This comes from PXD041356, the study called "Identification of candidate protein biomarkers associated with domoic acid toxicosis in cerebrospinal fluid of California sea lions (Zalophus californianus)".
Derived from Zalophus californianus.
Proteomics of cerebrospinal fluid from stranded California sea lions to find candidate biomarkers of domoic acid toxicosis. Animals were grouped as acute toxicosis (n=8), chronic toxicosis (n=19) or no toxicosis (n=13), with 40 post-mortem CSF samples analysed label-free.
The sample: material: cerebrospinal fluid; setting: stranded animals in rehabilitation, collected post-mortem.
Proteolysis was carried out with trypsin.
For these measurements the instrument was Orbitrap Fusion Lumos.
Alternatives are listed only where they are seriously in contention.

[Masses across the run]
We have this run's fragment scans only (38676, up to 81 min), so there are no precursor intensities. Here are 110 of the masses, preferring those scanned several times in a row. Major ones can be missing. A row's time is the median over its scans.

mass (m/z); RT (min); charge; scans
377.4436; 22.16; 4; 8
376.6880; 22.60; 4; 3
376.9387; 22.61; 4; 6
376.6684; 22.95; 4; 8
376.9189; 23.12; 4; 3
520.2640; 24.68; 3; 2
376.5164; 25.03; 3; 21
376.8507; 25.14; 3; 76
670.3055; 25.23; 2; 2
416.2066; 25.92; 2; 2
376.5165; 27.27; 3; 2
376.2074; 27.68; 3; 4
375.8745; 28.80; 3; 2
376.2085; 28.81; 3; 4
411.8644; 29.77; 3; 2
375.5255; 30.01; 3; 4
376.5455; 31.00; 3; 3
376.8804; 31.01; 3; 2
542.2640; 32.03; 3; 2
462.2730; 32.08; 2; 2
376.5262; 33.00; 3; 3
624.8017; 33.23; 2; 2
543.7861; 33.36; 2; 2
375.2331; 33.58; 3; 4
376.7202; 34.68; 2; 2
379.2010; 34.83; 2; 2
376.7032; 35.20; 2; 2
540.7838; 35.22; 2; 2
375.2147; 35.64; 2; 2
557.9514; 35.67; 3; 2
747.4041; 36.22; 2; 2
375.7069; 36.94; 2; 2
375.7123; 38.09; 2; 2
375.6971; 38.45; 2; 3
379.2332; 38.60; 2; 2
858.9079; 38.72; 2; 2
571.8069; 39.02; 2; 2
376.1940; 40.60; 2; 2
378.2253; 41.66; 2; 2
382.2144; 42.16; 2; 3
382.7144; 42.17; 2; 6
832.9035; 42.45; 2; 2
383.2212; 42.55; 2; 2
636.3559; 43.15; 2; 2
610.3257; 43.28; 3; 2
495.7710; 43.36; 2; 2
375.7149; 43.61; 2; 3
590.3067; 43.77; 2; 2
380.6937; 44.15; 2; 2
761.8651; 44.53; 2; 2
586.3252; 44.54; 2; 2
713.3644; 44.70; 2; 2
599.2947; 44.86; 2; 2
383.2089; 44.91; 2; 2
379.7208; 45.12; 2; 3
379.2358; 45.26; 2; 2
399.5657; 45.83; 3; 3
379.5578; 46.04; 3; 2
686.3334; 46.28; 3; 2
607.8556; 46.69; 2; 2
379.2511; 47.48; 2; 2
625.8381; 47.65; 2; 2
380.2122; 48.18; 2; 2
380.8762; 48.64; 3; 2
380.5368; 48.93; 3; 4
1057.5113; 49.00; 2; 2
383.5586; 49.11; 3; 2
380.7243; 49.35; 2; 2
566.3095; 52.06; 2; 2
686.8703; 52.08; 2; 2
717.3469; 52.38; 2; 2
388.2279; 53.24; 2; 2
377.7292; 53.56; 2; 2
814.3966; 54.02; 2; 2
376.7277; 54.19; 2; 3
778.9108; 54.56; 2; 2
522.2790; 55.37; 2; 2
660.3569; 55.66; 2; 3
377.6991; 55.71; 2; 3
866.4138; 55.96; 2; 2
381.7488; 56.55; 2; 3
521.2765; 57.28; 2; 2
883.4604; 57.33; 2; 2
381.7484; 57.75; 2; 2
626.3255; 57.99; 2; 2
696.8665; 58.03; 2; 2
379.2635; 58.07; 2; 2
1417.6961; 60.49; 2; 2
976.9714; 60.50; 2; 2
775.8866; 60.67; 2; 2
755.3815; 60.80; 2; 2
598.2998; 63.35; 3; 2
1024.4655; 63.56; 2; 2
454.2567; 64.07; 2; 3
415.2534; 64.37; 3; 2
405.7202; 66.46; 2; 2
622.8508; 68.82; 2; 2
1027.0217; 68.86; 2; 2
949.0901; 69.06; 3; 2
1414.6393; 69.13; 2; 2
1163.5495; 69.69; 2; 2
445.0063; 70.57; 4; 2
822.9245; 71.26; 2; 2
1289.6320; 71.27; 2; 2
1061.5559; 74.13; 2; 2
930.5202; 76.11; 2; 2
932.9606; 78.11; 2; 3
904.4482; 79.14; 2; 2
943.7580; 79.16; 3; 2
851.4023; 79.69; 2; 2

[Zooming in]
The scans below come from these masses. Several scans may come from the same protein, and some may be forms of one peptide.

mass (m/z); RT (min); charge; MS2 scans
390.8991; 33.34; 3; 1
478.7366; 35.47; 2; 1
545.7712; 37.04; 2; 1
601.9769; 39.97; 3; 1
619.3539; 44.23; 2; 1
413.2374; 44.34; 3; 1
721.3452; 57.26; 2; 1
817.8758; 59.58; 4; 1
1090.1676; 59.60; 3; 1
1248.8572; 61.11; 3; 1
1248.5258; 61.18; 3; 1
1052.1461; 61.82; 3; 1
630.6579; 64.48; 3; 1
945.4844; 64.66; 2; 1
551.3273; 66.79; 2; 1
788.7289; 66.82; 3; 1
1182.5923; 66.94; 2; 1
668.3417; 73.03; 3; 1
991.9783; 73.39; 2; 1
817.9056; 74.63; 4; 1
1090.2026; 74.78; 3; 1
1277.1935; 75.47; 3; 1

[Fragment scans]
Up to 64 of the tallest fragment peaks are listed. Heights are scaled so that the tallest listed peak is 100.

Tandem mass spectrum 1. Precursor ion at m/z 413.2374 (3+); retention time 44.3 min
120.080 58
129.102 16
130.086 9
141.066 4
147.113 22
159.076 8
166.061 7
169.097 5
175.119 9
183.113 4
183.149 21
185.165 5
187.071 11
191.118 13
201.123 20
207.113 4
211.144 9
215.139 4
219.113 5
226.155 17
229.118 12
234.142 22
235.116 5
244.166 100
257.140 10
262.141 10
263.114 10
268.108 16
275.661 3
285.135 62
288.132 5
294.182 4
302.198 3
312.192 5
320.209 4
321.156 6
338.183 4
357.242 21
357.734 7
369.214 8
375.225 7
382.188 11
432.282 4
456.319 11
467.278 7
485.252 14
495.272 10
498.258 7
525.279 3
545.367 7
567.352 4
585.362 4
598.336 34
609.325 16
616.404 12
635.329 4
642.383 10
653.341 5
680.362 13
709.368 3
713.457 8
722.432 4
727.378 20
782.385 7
Explained peaks: y1 (147.11); y2 (244.17); y4 (456.32); y5 (585.36); y6 (642.38); b2 (285.14); b3 (382.19); b4 (495.27); b6 (653.34); b7 (782.39); y1-H2O (129.10); y1-NH3 (130.09); y2-H2O (226.16); y5-H2O (567.35); b6-H2O (635.33); a2 (257.14); a4 (467.28); internal TG-H2O (141.07); internal TG (159.08); internal GE (187.07); internal EV-CO (201.12); internal IT (215.14); internal EV (229.12); internal PIT-H2O (294.18); internal PIT (312.19); internal PITG (369.21); internal PITGE (498.26); immonium F (120.08)
Potential peptides:
1. FHPITGEVLPK	99%
From: Hemopexin (HPX, A0A6J2C3G1)
Looks chimeric with: IPAITIAK (2+), giving b2 (211.14); y4 (432.28); y5 (545.37); y6 (616.40); y7 (713.46)

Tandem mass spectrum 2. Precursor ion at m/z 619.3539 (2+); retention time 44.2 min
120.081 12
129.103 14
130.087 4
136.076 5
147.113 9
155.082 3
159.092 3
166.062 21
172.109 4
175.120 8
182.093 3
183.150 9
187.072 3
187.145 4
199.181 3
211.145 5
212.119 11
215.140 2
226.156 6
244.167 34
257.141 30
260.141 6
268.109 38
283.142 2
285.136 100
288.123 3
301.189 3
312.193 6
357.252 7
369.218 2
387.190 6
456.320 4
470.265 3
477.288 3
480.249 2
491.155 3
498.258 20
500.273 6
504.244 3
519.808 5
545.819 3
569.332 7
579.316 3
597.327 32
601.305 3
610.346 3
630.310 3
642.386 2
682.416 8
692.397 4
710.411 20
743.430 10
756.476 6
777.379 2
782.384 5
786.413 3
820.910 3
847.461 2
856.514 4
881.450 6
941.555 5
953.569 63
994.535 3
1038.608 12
The same neutral mass as scan 1, at another charge and at about the same time. The peaks in common include that scan's b2, b7, y1, y2, y4 and y6.
Explained peaks: y1 (147.11); y2 (244.17); y3 (357.25); y4 (456.32); y6 (642.39); y7 (743.43); y8 (856.51); y9 (953.57); y9++ (477.29); y10++ (545.82); b2 (285.14); b7 (782.38); b8 (881.45); b9 (994.54); y1-H2O (129.10); y1-NH3 (130.09); y2-H2O (226.16); a2 (257.14); parent-H2O++ (610.35); internal PI-CO (183.15); internal GE (187.07); internal IT-CO (187.15); internal PI (211.15); internal IT (215.14); internal PIT (312.19); internal TGEV (387.19); internal PITGE (498.26); internal PITGEV (597.33); immonium F (120.08)
Potential peptides:
1. FHPITGEVLPK	99%
From: Hemopexin (HPX, A0A6J2C3G1)

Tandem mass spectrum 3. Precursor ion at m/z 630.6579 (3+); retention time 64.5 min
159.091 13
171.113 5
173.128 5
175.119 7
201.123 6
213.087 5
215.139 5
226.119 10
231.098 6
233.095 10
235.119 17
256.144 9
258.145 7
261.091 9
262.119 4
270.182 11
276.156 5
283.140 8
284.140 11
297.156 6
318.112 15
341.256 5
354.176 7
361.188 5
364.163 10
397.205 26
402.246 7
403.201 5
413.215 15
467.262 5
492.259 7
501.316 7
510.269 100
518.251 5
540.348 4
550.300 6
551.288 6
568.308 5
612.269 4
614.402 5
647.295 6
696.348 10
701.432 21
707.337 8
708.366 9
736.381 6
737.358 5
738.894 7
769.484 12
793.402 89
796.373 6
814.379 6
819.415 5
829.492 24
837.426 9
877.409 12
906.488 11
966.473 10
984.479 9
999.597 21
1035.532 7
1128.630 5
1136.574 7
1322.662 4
Explained peaks: y2 (276.16); y3 (413.22); y4 (510.27); y5 (696.35); y6 (793.40); y6++ (397.21); y7 (906.49); y8 (1035.53); y9 (1136.57); y10 (1322.66); b2 (171.11); b5 (467.26); b6 (568.31); b9 (984.48); y2-H2O (258.15); y4-H2O (492.26); b6-H2O (550.30); b6-NH3 (551.29); b7-H2O (736.38); b7-NH3 (737.36); b8-H2O (837.43); b9-H2O (966.47); internal TE-H2O (213.09); internal PQ (226.12); internal TE (231.10); internal PH (235.12); internal PW-CO (256.14); internal GPQ (283.14); internal PW (284.14); internal PQA (297.16); internal GPQA (354.18); internal PHE (364.16); internal PWPH (518.25); internal PWPHE (647.30); immonium W (159.09)
Potential peptides:
1. LGPQATWTELPWPHEK	99%
From: Hemopexin (HPX, A0A6J2C3G1)

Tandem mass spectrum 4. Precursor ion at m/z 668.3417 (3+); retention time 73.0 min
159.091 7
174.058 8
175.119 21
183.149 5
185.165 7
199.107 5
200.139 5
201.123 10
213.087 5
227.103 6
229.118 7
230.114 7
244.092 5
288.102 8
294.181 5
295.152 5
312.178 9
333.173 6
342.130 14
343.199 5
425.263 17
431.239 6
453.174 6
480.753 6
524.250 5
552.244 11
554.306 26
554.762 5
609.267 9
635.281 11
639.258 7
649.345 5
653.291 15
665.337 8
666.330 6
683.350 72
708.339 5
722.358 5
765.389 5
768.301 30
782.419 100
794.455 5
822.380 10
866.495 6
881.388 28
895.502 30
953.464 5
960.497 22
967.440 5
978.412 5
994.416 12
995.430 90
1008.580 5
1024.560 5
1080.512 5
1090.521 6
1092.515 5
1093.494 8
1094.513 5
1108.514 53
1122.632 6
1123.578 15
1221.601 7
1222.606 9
Explained peaks: y1 (175.12); y2 (312.18); y3 (425.26); y4 (554.31); y5 (683.35); y6 (782.42); y7 (895.50); y8 (1008.58); y9 (1122.63); b1 (174.06); b2 (288.10); b5 (639.26); b6 (768.30); b7 (881.39); b8 (995.43); b9 (1108.51); b9++ (554.76); b10 (1221.60); y2-NH3 (295.15); y5-H2O (665.34); y5-NH3 (666.33); y5-H2O++ (333.17); y6-NH3 (765.39); b8-NH3 (978.41); a8 (967.44); a9 (1080.51); internal VE-CO (201.12); internal VE (229.12); b10 isotope (1222.61)
Potential peptides:
1. (ac)-MNVDHEINLLVEEIHR	99%
From: Costars family protein ABRACL (ABRACL, A0A6J2DT99)
Looks chimeric with: HGEEVTPEDVLSAAIYPDVFAHFK (4+), giving y2 (294.18); y3 (431.24); b4 (453.17); b5 (552.24); y5 (649.35); b6 (653.29); y8 (960.50); b9 (994.42)

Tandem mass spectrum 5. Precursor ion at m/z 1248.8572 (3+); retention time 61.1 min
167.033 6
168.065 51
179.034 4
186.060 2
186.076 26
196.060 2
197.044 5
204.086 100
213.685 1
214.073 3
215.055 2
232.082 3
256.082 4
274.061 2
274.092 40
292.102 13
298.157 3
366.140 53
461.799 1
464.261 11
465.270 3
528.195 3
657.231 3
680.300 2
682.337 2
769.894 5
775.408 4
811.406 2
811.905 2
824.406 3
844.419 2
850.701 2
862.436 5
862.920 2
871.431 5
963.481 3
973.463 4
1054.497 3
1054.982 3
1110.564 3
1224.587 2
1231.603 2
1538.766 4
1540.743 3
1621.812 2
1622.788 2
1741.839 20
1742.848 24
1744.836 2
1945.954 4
Explained peaks: y4 (464.26); y7 (775.41); y8 (862.44); y9 (963.48); y10 (1110.56); y11 (1224.59); y8-H2O (844.42); b2-NH3 (298.16); HexNAc-2H2O oxonium (168.07); HexNAc-H2O oxonium (186.08); HexNAc oxonium (204.09); NeuAc-H2O oxonium (274.09); NeuAc oxonium (292.10); HexHexNAc oxonium (366.14); Hex2HexNAc oxonium (528.20); HexHexNAcNeuAc oxonium (657.23); Y0++ (769.89); Y1++ (871.43); Y0 (1538.77); Y1 (1741.84); Y1 isotope (1742.85)
Potential peptides:
1. WKN(HexNAc4Hex5NeuAc2)FTSPVDAAFR with an M+1 precursor	90%
From: Hemopexin (HPX, A0A6J2C3G1)

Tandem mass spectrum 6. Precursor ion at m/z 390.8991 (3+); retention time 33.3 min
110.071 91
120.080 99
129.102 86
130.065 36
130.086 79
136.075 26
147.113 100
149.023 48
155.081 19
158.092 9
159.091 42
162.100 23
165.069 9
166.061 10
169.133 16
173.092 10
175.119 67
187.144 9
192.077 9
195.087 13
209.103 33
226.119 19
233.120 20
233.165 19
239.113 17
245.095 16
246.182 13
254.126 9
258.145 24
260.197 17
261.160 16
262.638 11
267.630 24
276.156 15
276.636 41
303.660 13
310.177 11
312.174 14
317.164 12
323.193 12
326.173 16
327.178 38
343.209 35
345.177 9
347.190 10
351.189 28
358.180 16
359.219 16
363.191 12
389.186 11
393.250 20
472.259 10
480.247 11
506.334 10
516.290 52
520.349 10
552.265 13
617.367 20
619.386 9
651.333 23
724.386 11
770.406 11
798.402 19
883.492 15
Explained peaks: y1 (147.11); y2 (260.20); y3++ (187.14); y4 (520.35); b3 (351.19); b4++ (233.12); b5 (552.27); b5++ (276.64); b6 (651.33); b6++ (326.17); b7 (798.40); y1-H2O (129.10); y1-NH3 (130.09); b5-H2O++ (267.63); b6-H2O++ (317.16); a3 (323.19); a7 (770.41); immonium H (110.07); immonium F (120.08)
Potential peptides:
1. RGHNSVFLIK	99%
From: Hemopexin (HPX, A0A6J2C3G1)

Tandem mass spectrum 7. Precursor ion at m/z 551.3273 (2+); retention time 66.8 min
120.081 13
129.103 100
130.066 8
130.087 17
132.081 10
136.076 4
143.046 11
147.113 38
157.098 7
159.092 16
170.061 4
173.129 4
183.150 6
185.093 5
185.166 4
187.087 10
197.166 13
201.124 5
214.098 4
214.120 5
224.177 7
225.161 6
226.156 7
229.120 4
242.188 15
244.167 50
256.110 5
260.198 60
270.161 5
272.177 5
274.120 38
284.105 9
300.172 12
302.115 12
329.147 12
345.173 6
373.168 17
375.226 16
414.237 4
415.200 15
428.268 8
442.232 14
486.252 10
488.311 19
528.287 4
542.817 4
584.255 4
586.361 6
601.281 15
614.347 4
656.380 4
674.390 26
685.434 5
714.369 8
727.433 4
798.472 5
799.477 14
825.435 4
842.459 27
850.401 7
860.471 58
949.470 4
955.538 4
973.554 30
Explained peaks: y1 (147.11); y2 (260.20); y3 (375.23); y4 (488.31); y5 (674.39); y6 (860.47); y7 (973.55); b2 (242.19); b3 (428.27); b4 (614.35); b5 (727.43); b6 (842.46); b7 (955.54); y1-H2O (129.10); y1-NH3 (130.09); y5-H2O (656.38); b2-H2O (224.18); b2-NH3 (225.16); b6-NH3 (825.44); parent-NH3++ (542.82); internal LD-CO (201.12); internal LD (229.12); internal LW-CO (272.18); internal LW (300.17); internal WW-CO (345.17); internal WW (373.17); internal WLD (415.20); internal LWW (486.25); internal WLDL (528.29); internal WWLD (601.28); immonium W (159.09)
Potential peptides:
1. KLWWLDLK	99%
From: Hemopexin (HPX, A0A6J2C3G1)

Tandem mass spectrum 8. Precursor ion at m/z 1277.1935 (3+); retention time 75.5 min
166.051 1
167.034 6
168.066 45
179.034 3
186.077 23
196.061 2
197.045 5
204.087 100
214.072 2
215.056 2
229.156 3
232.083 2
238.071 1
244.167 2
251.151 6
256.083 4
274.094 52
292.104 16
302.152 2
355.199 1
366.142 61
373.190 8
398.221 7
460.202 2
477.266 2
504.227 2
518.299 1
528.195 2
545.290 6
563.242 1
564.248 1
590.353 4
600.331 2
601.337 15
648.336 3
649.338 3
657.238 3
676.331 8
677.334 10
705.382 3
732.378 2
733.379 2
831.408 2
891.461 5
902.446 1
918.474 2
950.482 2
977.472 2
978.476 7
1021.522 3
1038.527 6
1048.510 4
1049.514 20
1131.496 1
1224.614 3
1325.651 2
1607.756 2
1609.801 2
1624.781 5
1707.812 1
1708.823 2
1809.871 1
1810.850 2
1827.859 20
Explained peaks: y5 (477.27); y6 (590.35); y7 (705.38); y8 (891.46); y9 (1038.53); y10 (1224.61); y11 (1325.65); b9-NH3 (1131.50); HexNAc-2H2O oxonium (168.07); HexNAc-H2O oxonium (186.08); HexNAc oxonium (204.09); NeuAc-H2O oxonium (274.09); NeuAc oxonium (292.10); HexHexNAc oxonium (366.14); Hex2HexNAc oxonium (528.20); HexHexNAcNeuAc oxonium (657.24); Y0 (1624.78); Y1 (1827.86)
Potential peptides:
1. GN(HexNAc4Hex5NeuAc2)QTWFWDLATGTK	90%
From: Hemopexin (HPX, A0A6J2C3G1)

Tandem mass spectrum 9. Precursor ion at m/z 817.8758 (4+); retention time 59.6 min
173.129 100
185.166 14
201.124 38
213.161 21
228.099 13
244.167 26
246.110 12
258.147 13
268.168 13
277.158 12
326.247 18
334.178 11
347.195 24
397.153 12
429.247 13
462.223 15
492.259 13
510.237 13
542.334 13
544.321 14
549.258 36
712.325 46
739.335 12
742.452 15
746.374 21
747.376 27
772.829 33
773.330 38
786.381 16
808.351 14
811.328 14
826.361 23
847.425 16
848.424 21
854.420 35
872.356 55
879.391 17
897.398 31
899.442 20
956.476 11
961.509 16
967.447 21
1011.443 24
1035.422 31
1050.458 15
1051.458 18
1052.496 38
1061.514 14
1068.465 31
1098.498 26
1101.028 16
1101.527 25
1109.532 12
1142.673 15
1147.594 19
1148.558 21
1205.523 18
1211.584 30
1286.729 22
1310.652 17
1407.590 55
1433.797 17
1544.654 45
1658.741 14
Explained peaks: y3 (347.20); y4 (462.22); y5 (549.26); y6 (712.33); y7 (872.36); y8 (1035.42); y12 (1407.59); y13 (1544.65); y13++ (772.83); y16++ (967.45); y18++ (1052.50); y19++ (1101.03); b2 (201.12); b3 (258.15); b5 (492.26); b7 (739.34); b8 (826.36); b9 (897.40); b10 (1011.44); b11 (1068.47); b8-H2O (808.35); b9-H2O (879.39); b11-H2O (1050.46); b13-NH3 (1205.52); b17-NH3++ (854.42); a2 (173.13); internal LGP (268.17); internal LY (277.16); internal GLY (334.18); internal HGSD (397.15); internal PGLYL (544.32); y13++ isotope (773.33); b11-H2O isotope (1051.46); y19++ isotope (1101.53)
Potential peptides:
1. SLGPHSC(cam)SANGPGLYLIHGSDLYC(cam)YSDAEK	99%
From: Hemopexin (HPX, A0A6J2C3G1)
Looks chimeric with: VLLVIDEPHTDWAK (2+), giving b2 (213.16); b3 (326.25); y9 (1098.50); y10 (1211.58); y11 (1310.65)

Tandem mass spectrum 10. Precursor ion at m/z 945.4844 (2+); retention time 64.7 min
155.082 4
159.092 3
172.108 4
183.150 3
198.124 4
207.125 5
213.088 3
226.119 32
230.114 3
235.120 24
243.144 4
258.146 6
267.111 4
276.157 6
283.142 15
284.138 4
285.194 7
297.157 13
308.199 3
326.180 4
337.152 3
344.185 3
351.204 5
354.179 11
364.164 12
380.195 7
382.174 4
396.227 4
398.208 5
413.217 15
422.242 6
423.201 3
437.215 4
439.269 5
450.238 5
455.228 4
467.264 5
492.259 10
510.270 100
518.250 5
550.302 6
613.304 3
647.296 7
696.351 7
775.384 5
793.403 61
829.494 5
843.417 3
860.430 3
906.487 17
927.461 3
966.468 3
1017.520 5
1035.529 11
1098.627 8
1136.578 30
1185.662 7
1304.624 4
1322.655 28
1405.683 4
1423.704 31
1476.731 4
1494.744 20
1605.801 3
Same neutral mass as scan 3, in a different charge state and at about the same time. Recurring here: scan 3's y3, y4, y5, y6, y7, y8, y9 and y10.
Explained peaks: y2 (276.16); y3 (413.22); y4 (510.27); y5 (696.35); y6 (793.40); y7 (906.49); y8 (1035.53); y9 (1136.58); y10 (1322.66); y11 (1423.70); y12 (1494.74); y14++ (860.43); b4 (396.23); b5 (467.26); y2-H2O (258.15); y4-H2O (492.26); y6-H2O (775.38); y8-H2O (1017.52); y11-H2O (1405.68); y12-H2O (1476.73); b5-NH3 (450.24); b6-H2O (550.30); b9-H2O (966.47); a5 (439.27); internal GP (155.08); internal PQ-CO (198.12); internal PH-CO (207.13); internal PQ (226.12); internal PH (235.12); internal HE (267.11); internal GPQ (283.14); internal PW (284.14); internal PQA (297.16); internal TEL (344.19); internal GPQA (354.18); internal PHE (364.16); internal PQAT (398.21); internal PWPH (518.25); internal PWPHE (647.30); immonium W (159.09)
Potential peptides:
1. LGPQATWTELPWPHEK	99%
From: Hemopexin (HPX, A0A6J2C3G1)

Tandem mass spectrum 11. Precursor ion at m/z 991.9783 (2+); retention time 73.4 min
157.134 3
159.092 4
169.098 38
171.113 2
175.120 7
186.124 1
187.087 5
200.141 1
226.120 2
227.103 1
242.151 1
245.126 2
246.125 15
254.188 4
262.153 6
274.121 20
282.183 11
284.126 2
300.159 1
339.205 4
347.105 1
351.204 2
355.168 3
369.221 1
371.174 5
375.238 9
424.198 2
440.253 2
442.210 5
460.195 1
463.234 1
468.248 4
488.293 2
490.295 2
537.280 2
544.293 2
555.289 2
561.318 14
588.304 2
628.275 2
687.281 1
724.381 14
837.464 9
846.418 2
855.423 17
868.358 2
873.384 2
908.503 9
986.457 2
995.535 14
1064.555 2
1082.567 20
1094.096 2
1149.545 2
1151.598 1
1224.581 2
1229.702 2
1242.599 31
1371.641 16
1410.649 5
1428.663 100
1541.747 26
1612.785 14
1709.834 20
Explained peaks: y1 (175.12); y2 (262.15); y3 (375.24); y4 (561.32); y5 (724.38); y6 (837.46); y7 (908.50); y8 (995.54); y9 (1082.57); y10 (1242.60); y11 (1371.64); y12 (1428.66); y13 (1541.75); y14 (1612.79); y15 (1709.83); y15++ (855.42); b2 (274.12); b3 (371.17); b4 (442.21); b5 (555.29); y2-NH3 (245.13); y4-NH3 (544.29); y9-H2O (1064.56); y10-H2O (1224.58); y12-H2O (1410.65); y15-H2O++ (846.42); b4-H2O (424.20); b5-H2O (537.28); a2 (246.13); internal PA (169.10); internal IG (171.11); internal AIG (242.15); internal PAI (282.18); internal IGE (300.16); internal PAIG (339.21); internal GEC(cam) (347.11); internal LYW (463.23); internal PAIGE (468.25); internal PAIGEC(cam) (628.28); immonium W (159.09)
Potential peptides:
1. SWPAIGEC(cam)SSALYWLSR	99%
From: Hemopexin (HPX, A0A6J2C3G1)

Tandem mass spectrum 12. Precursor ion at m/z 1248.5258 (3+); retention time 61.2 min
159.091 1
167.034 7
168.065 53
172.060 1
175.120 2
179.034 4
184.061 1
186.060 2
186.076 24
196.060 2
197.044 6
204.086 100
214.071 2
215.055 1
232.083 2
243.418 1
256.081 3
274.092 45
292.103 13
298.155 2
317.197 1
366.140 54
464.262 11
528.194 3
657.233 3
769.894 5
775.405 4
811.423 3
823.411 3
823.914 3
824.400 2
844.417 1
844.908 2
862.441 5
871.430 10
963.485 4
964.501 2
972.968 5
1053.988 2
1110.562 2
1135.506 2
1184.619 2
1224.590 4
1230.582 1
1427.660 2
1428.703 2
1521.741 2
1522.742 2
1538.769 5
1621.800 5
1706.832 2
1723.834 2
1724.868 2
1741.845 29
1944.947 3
Explained peaks: y1 (175.12); y4 (464.26); y7 (775.41); y8 (862.44); y9 (963.49); y10 (1110.56); y11 (1224.59); y8-H2O (844.42); b2-NH3 (298.16); HexNAc-2H2O oxonium (168.07); HexNAc-H2O oxonium (186.08); HexNAc oxonium (204.09); NeuAc-H2O oxonium (274.09); NeuAc oxonium (292.10); HexHexNAc oxonium (366.14); Hex2HexNAc oxonium (528.19); HexHexNAcNeuAc oxonium (657.23); Y0++ (769.89); Y1++ (871.43); Y2++ (972.97); Y3++ (1053.99); Y0 (1538.77); Y1 (1741.85); Y2 (1944.95); immonium W (159.09)
Potential peptides:
1. WKN(HexNAc4Hex5NeuAc2)FTSPVDAAFR	90%
From: Hemopexin (HPX, A0A6J2C3G1)

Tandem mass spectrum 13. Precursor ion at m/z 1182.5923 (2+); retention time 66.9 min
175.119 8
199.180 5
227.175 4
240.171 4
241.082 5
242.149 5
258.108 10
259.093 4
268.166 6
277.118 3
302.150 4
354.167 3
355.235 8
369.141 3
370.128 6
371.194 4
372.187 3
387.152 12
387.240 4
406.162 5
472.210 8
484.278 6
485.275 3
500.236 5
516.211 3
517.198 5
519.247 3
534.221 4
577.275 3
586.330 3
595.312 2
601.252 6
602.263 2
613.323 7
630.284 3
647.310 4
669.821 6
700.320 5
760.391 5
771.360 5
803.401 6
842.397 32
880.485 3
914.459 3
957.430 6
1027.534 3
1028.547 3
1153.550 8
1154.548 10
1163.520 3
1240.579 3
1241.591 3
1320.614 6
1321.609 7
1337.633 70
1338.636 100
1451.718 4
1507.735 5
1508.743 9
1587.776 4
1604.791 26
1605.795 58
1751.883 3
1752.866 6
Explained peaks: y1 (175.12); y3 (472.21); y4 (601.25); y5 (700.32); y6 (771.36); y7 (842.40); y8 (957.43); y10 (1153.55); y10++ (577.28); y11 (1240.58); y12 (1337.63); y14 (1507.74); y15 (1604.79); b2 (227.18); b3 (355.24); b4 (484.28); b5 (613.32); b6 (760.39); b8 (914.46); y12-NH3 (1320.61); y15-NH3 (1587.78); b5-H2O (595.31); a2 (199.18); internal EE-H2O (241.08); internal LQ (242.15); internal QE (258.11); internal EE (259.09); internal PGI (268.17); internal EF (277.12); internal FPG (302.15); internal QEE-H2O (369.14); internal LQE (371.19); internal QEE (387.15); internal EEF (406.16); internal LQEE (500.24); internal QEEF (534.22); y10 isotope (1154.55); y11 isotope (1241.59); y12-NH3 isotope (1321.61); y12 isotope (1338.64)
Potential peptides:
1. LLQEEFPGIPSPVDAAVEC(cam)HR	99%
From: Hemopexin (HPX, A0A6J2C3G1)

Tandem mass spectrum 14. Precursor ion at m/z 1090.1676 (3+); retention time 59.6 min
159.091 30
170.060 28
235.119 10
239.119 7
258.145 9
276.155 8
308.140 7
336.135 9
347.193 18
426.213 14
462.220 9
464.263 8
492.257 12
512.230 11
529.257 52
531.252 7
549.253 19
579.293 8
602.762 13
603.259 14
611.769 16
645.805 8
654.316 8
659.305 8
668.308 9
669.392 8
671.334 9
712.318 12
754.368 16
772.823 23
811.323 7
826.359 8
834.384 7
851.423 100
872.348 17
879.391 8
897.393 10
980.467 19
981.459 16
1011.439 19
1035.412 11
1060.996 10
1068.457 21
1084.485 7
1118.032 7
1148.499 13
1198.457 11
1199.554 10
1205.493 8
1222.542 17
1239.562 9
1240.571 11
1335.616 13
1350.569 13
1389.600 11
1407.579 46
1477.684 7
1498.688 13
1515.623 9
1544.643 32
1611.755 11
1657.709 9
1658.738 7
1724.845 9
The same neutral mass as scan 9, in a different charge state and at about the same time. The peaks in common include that scan's y4, y5, y6, y7, y8, y12, y13 and y13++.
Explained peaks: y2 (276.16); y3 (347.19); y4 (462.22); y5 (549.25); y6 (712.32); y7 (872.35); y8 (1035.41); y9 (1148.50); y11 (1350.57); y12 (1407.58); y13 (1544.64); y13++ (772.82); y14 (1657.71); b3 (258.15); b5 (492.26); b6 (579.29); b8 (826.36); b9 (897.39); b10 (1011.44); b11 (1068.46); b13 (1222.54); b13++ (611.77); b14 (1335.62); b14++ (668.31); b15 (1498.69); b16 (1611.76); b17 (1724.85); b21++ (1061.00); b9-H2O (879.39); b13-NH3 (1205.49); b13-H2O++ (602.76); b13-NH3++ (603.26); b14-H2O++ (659.31); a5 (464.26); parent-NH3+++ (1084.49); internal PH (235.12)
Potential peptides:
1. SLGPHSC(cam)SANGPGLYLIHGSDLYC(cam)YSDAEK	99%
From: Hemopexin (HPX, A0A6J2C3G1)

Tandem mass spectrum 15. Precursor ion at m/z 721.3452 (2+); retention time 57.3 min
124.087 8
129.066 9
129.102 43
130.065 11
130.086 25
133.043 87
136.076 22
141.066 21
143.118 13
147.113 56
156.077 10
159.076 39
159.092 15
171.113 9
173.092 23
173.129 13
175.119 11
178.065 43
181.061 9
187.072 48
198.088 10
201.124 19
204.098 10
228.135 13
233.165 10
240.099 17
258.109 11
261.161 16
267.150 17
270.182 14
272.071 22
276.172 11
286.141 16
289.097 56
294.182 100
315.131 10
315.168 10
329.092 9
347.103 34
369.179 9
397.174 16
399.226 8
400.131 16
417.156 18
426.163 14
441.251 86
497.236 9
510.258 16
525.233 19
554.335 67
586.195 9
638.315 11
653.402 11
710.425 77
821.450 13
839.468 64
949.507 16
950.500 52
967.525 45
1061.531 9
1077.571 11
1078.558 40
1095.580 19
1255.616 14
Explained peaks: y1 (147.11); y2 (294.18); y3 (441.25); y4 (554.34); y5 (653.40); y6 (710.43); y7 (839.47); y8 (967.53); y9 (1095.58); y10 (1255.62); b2 (187.07); b3 (347.10); y1-H2O (129.10); y1-NH3 (130.09); y2-H2O (276.17); y7-H2O (821.45); y8-H2O (949.51); y8-NH3 (950.50); y9-H2O (1077.57); y9-NH3 (1078.56); b3-H2O (329.09); b5-NH3 (586.20); a2 (159.08); internal LF-CO (233.17); internal QE-H2O (240.10); internal QE (258.11); internal LF (261.16); internal GVL (270.18); internal EGV (286.14); internal C(cam)Q (289.10); internal QEG (315.13); internal EGVL (399.23); internal C(cam)QQ (417.16); immonium C(cam) (133.04)
Potential peptides:
1. GEC(cam)QQEGVLFFK	99%
From: Hemopexin (HPX, A0A6J2C3G1)

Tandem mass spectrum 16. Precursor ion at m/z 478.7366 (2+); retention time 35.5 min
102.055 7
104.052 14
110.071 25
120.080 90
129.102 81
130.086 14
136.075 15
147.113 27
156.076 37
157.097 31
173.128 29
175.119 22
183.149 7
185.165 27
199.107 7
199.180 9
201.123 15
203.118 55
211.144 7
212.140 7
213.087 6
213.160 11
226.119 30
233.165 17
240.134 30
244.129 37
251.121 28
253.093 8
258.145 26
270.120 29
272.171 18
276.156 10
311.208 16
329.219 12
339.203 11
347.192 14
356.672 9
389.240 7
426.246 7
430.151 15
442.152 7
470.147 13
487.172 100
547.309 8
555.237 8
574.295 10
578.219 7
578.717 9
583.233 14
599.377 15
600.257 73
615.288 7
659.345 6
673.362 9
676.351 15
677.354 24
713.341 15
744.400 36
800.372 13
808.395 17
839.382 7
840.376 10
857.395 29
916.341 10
Explained peaks: y1 (156.08); y2 (270.12); y3 (430.15); y4 (487.17); y5 (600.26); y6 (713.34); y7 (800.37); y8 (857.40); b2 (157.10); b3 (244.13); y2-NH3 (253.09); y4-NH3 (470.15); y5-NH3 (583.23); y8-H2O (839.38); b3-H2O (226.12); b4-H2O (339.20); a2 (129.10); internal SL-CO (173.13); internal SL (201.12); internal GSL-H2O (240.13); internal GSL (258.15); immonium H (110.07)
Potential peptides:
1. VGSLLGC(cam)NH	99%
From: Hemopexin (HPX, A0A6J2C3G1)

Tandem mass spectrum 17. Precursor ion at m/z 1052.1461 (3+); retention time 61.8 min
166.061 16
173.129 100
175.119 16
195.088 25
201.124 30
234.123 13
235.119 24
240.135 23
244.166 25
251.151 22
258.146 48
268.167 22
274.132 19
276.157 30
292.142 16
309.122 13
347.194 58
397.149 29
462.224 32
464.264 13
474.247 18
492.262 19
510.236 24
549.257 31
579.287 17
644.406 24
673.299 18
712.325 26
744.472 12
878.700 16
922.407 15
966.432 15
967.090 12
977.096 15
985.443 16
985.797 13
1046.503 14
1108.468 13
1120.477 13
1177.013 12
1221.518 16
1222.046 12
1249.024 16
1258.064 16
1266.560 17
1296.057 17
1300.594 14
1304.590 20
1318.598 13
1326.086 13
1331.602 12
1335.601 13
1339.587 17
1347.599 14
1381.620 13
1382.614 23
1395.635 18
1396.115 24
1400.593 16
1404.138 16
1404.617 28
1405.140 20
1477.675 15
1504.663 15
Against scan 9, this peptide measures about 114.06 Da lighter. The peaks in common include scan 9's b2, b3, b5, y3, y4, y5 and y6.
Explained peaks: y2 (276.16); y3 (347.19); y4 (462.22); y5 (549.26); y6 (712.33); y26++ (1400.59); y27+++ (966.43); y28++ (1477.68); y28+++ (985.44); b2 (201.12); b3 (258.15); b5 (492.26); b6 (579.29); b12 (1108.47); b24++ (1222.05); b27++ (1404.62); b29++ (1504.66); b3-H2O (240.14); b5-H2O (474.25); b27-H2O++ (1395.64); b27-NH3++ (1396.12); a2 (173.13); a5 (464.26); internal HG (195.09); internal PH (235.12); internal IH (251.15); internal LGP (268.17); internal GPH (292.14); internal HGSD (397.15)
Potential peptides:
1. SLGPHSCSANGPGLYLIHGSDLYCYSDAEK	80%
2. something else	20%
From: Hemopexin (HPX, A0A6J2C3G1), if the peptide is right

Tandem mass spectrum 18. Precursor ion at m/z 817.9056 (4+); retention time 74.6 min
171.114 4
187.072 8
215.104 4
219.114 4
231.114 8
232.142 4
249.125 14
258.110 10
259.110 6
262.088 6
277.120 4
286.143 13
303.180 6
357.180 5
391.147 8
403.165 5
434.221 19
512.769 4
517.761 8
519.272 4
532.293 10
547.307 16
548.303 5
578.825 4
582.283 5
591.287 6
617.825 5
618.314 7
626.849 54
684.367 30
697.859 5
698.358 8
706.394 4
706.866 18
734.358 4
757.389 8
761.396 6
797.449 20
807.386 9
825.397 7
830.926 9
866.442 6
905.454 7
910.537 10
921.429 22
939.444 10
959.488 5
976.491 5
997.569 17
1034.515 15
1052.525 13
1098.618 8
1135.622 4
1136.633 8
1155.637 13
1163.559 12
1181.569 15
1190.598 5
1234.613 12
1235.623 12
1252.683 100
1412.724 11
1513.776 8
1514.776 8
Explained peaks: y2 (232.14); y3 (303.18); y4 (434.22); y5 (547.31); y6 (684.37); y7 (797.45); y8 (910.54); y9 (997.57); y10 (1098.62); y11 (1155.64); y12 (1252.68); y12++ (626.85); y13 (1412.72); y13++ (706.87); y14 (1513.78); y14++ (757.39); y15++ (830.93); y16++ (866.44); b2 (277.12); b8 (825.40); b9 (939.44); b10 (1052.53); b11 (1181.57); b11++ (591.29); y13-H2O++ (697.86); y13-NH3++ (698.36); b2-H2O (259.11); b4-H2O (403.17); b8-H2O (807.39); b9-H2O (921.43); b10-H2O (1034.52); b10-H2O++ (517.76); b11-H2O (1163.56); b11-H2O++ (582.28); a2 (249.13); internal GI (171.11); internal DA (187.07); internal VD (215.10); internal AF (219.11); internal DAA (258.11); internal TC(cam) (262.09); internal AVD (286.14); internal NLE (357.18); internal PHGIN (519.27); y14 isotope (1514.78)
Potential peptides:
1. EFGSPHGINLEAVDAAFTC(cam)PGTSLLHIMAGR	99%
From: Hemopexin (HPX, A0A6J2C3G1)

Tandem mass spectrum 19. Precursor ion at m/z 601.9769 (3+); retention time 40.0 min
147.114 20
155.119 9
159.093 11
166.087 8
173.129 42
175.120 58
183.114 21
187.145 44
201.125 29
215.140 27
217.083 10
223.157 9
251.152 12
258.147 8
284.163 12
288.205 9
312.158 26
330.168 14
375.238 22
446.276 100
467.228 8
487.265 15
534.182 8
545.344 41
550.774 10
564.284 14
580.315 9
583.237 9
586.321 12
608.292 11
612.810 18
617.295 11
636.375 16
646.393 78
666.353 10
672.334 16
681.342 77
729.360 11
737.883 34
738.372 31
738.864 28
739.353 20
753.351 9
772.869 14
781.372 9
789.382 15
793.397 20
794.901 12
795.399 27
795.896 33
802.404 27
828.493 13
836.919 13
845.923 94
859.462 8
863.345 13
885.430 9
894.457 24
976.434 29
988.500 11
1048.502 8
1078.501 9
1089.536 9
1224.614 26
Explained peaks: none made
Potential peptides: unknown

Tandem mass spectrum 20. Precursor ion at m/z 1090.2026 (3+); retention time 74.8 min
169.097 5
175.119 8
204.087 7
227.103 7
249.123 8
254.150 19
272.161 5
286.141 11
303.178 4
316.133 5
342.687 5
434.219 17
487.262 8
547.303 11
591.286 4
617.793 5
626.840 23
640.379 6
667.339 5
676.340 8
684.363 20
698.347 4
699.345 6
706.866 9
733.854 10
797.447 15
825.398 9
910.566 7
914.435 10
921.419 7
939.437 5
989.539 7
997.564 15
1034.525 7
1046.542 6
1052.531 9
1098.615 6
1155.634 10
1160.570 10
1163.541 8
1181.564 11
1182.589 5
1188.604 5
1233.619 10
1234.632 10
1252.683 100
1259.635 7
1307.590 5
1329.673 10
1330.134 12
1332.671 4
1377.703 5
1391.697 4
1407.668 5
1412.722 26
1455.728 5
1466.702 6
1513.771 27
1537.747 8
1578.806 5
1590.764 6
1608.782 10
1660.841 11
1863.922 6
Same neutral mass as scan 18, at another charge and at about the same time. Shared peaks include scan 18's y9, y10, y11, y12, y12++, y13, y13++ and y14.
Explained peaks: y1 (175.12); y3 (303.18); y4 (434.22); y5 (547.30); y6 (684.36); y6++ (342.69); y7 (797.45); y9 (997.56); y10 (1098.62); y11 (1155.63); y12 (1252.68); y12++ (626.84); y13 (1412.72); y13++ (706.87); y14 (1513.77); y15 (1660.84); b8 (825.40); b9 (939.44); b10 (1052.53); b11 (1181.56); b11++ (591.29); b13++ (676.34); b14 (1466.70); b14++ (733.85); b15 (1537.75); b16 (1608.78); y6-NH3 (667.34); y13-NH3++ (698.35); b3-H2O (316.13); b9-H2O (921.42); b10-H2O (1034.53); b11-H2O (1163.54); b12-H2O++ (617.79); b16-H2O (1590.76); a2 (249.12); internal AVD (286.14)
Potential peptides:
1. EFGSPHGINLEAVDAAFTC(cam)PGTSLLHIMAGR	99%
From: Hemopexin (HPX, A0A6J2C3G1)

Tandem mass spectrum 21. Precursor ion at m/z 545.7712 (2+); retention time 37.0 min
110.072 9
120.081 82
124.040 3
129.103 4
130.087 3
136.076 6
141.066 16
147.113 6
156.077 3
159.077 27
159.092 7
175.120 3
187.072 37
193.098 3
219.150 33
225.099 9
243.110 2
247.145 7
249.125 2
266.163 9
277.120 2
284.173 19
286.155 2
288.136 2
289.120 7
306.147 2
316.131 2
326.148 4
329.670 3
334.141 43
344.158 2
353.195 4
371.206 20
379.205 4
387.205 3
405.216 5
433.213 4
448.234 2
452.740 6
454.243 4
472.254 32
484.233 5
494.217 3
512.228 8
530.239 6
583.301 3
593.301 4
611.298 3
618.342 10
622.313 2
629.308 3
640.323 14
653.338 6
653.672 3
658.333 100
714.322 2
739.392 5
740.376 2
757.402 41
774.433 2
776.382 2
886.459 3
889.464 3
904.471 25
Explained peaks: y1 (147.11); y2 (284.17); y3 (371.21); y4 (472.25); y5 (658.33); y5++ (329.67); y6 (757.40); y6++ (379.21); y7 (904.47); y7++ (452.74); b2 (187.07); b3 (334.14); b4 (433.21); y1-H2O (129.10); y1-NH3 (130.09); y2-H2O (266.16); y3-H2O (353.20); y4-H2O (454.24); y5-H2O (640.32); y6-H2O (739.39); y6-NH3 (740.38); y7-H2O (886.46); b3-H2O (316.13); a2 (159.08); a3 (306.15); a4 (405.22); internal FV-CO (219.15); internal SH (225.10); internal FV (247.15); internal EF-CO (249.13); internal EF (277.12); internal VW (286.16); internal WT (288.14); internal TSH (326.15); internal VWT (387.21); internal WTSH (512.23); immonium H (110.07); immonium F (120.08); immonium W (159.09)
Potential peptides:
1. GEFVWTSHK	99%
From: Hemopexin (HPX, A0A6J2C3G1)

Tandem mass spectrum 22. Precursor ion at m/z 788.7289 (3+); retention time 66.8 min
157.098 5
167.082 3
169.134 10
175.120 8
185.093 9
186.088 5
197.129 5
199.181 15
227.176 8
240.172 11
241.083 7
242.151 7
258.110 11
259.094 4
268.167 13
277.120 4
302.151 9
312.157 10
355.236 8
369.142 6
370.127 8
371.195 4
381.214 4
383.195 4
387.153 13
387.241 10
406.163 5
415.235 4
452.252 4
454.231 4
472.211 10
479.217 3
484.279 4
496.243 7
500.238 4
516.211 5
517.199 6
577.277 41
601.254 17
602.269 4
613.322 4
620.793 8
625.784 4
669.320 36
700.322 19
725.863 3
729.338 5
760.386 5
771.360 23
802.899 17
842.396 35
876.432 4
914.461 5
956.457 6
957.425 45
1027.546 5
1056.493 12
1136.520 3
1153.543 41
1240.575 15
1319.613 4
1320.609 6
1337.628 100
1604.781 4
The same neutral mass as scan 13, in a different charge state and at about the same time. The peaks in common include scan 13's y6, y7, y8, y10, y10++, y11, y12 and y15.
Explained peaks: y1 (175.12); y3 (472.21); y4 (601.25); y5 (700.32); y6 (771.36); y7 (842.40); y8 (957.43); y8++ (479.22); y9 (1056.49); y10 (1153.54); y10++ (577.28); y11 (1240.58); y11++ (620.79); y12 (1337.63); y12++ (669.32); y13++ (725.86); y15 (1604.78); y15++ (802.90); y16++ (876.43); b2 (227.18); b3 (355.24); b4 (484.28); b5 (613.32); b6 (760.39); b8 (914.46); b9 (1027.55); y10-NH3 (1136.52); y12-H2O (1319.61); y12-NH3 (1320.61); a2 (199.18); internal PS-CO (157.10); internal PS-H2O (167.08); internal PV-CO (169.13); internal PS (185.09); internal PV (197.13); internal EE-H2O (241.08); internal LQ (242.15); internal QE (258.11); internal EE (259.09); internal PGI (268.17); internal EF (277.12); internal FPG (302.15); internal PVD (312.16); internal QEE-H2O (369.14); internal LQE (371.20); internal PSPV (381.21); internal PVDA (383.20); internal QEE (387.15); internal EEF (406.16); internal FPGI (415.24); internal PGIPS (452.25); internal PVDAA (454.23); internal PSPVD (496.24); internal LQEE (500.24)
Potential peptides:
1. LLQEEFPGIPSPVDAAVEC(cam)HR	99%
From: Hemopexin (HPX, A0A6J2C3G1)

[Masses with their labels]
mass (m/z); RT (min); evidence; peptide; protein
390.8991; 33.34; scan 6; RGHNSVFLIK; HPX
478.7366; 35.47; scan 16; VGSLLGC(cam)NH; HPX
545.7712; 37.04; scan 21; GEFVWTSHK; HPX
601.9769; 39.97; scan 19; unknown; -
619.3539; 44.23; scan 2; FHPITGEVLPK; HPX
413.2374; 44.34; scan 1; FHPITGEVLPK; HPX
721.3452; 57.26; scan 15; GEC(cam)QQEGVLFFK; HPX
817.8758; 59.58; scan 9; SLGPHSC(cam)SANGPGLYLIHGSDLYC(cam)YSDAEK; HPX
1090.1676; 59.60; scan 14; SLGPHSC(cam)SANGPGLYLIHGSDLYC(cam)YSDAEK; HPX
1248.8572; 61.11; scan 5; WKN(HexNAc4Hex5NeuAc2)FTSPVDAAFR with an M+1 precursor; HPX
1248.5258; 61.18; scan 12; WKN(HexNAc4Hex5NeuAc2)FTSPVDAAFR; HPX
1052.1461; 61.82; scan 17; SLGPHSCSANGPGLYLIHGSDLYCYSDAEK (uncertain); HPX, if the peptide is right
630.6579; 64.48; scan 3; LGPQATWTELPWPHEK; HPX
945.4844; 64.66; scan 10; LGPQATWTELPWPHEK; HPX
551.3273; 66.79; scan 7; KLWWLDLK; HPX
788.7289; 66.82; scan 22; LLQEEFPGIPSPVDAAVEC(cam)HR; HPX
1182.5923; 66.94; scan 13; LLQEEFPGIPSPVDAAVEC(cam)HR; HPX
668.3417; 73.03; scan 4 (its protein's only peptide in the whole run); (ac)-MNVDHEINLLVEEIHR; ABRACL (rests on one peptide)
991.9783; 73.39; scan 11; SWPAIGEC(cam)SSALYWLSR; HPX
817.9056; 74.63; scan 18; EFGSPHGINLEAVDAAFTC(cam)PGTSLLHIMAGR; HPX
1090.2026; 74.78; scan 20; EFGSPHGINLEAVDAAFTC(cam)PGTSLLHIMAGR; HPX
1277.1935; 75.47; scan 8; GN(HexNAc4Hex5NeuAc2)QTWFWDLATGTK; HPX

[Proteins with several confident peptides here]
- Scans 1, 2, 3, 5, 6, 7, 8, 9, 10, 11, 12, 13, 14, 15, 16, 18, 20, 21 and 22: 13 peptides of Hemopexin (HPX, A0A6J2C3G1). These scans cover residues 74-82, 92-114, 132-178, 182-198, 210-220, 349-403, 413-442 and 455-463 of its 463 residues. Scan 17 may belong here too.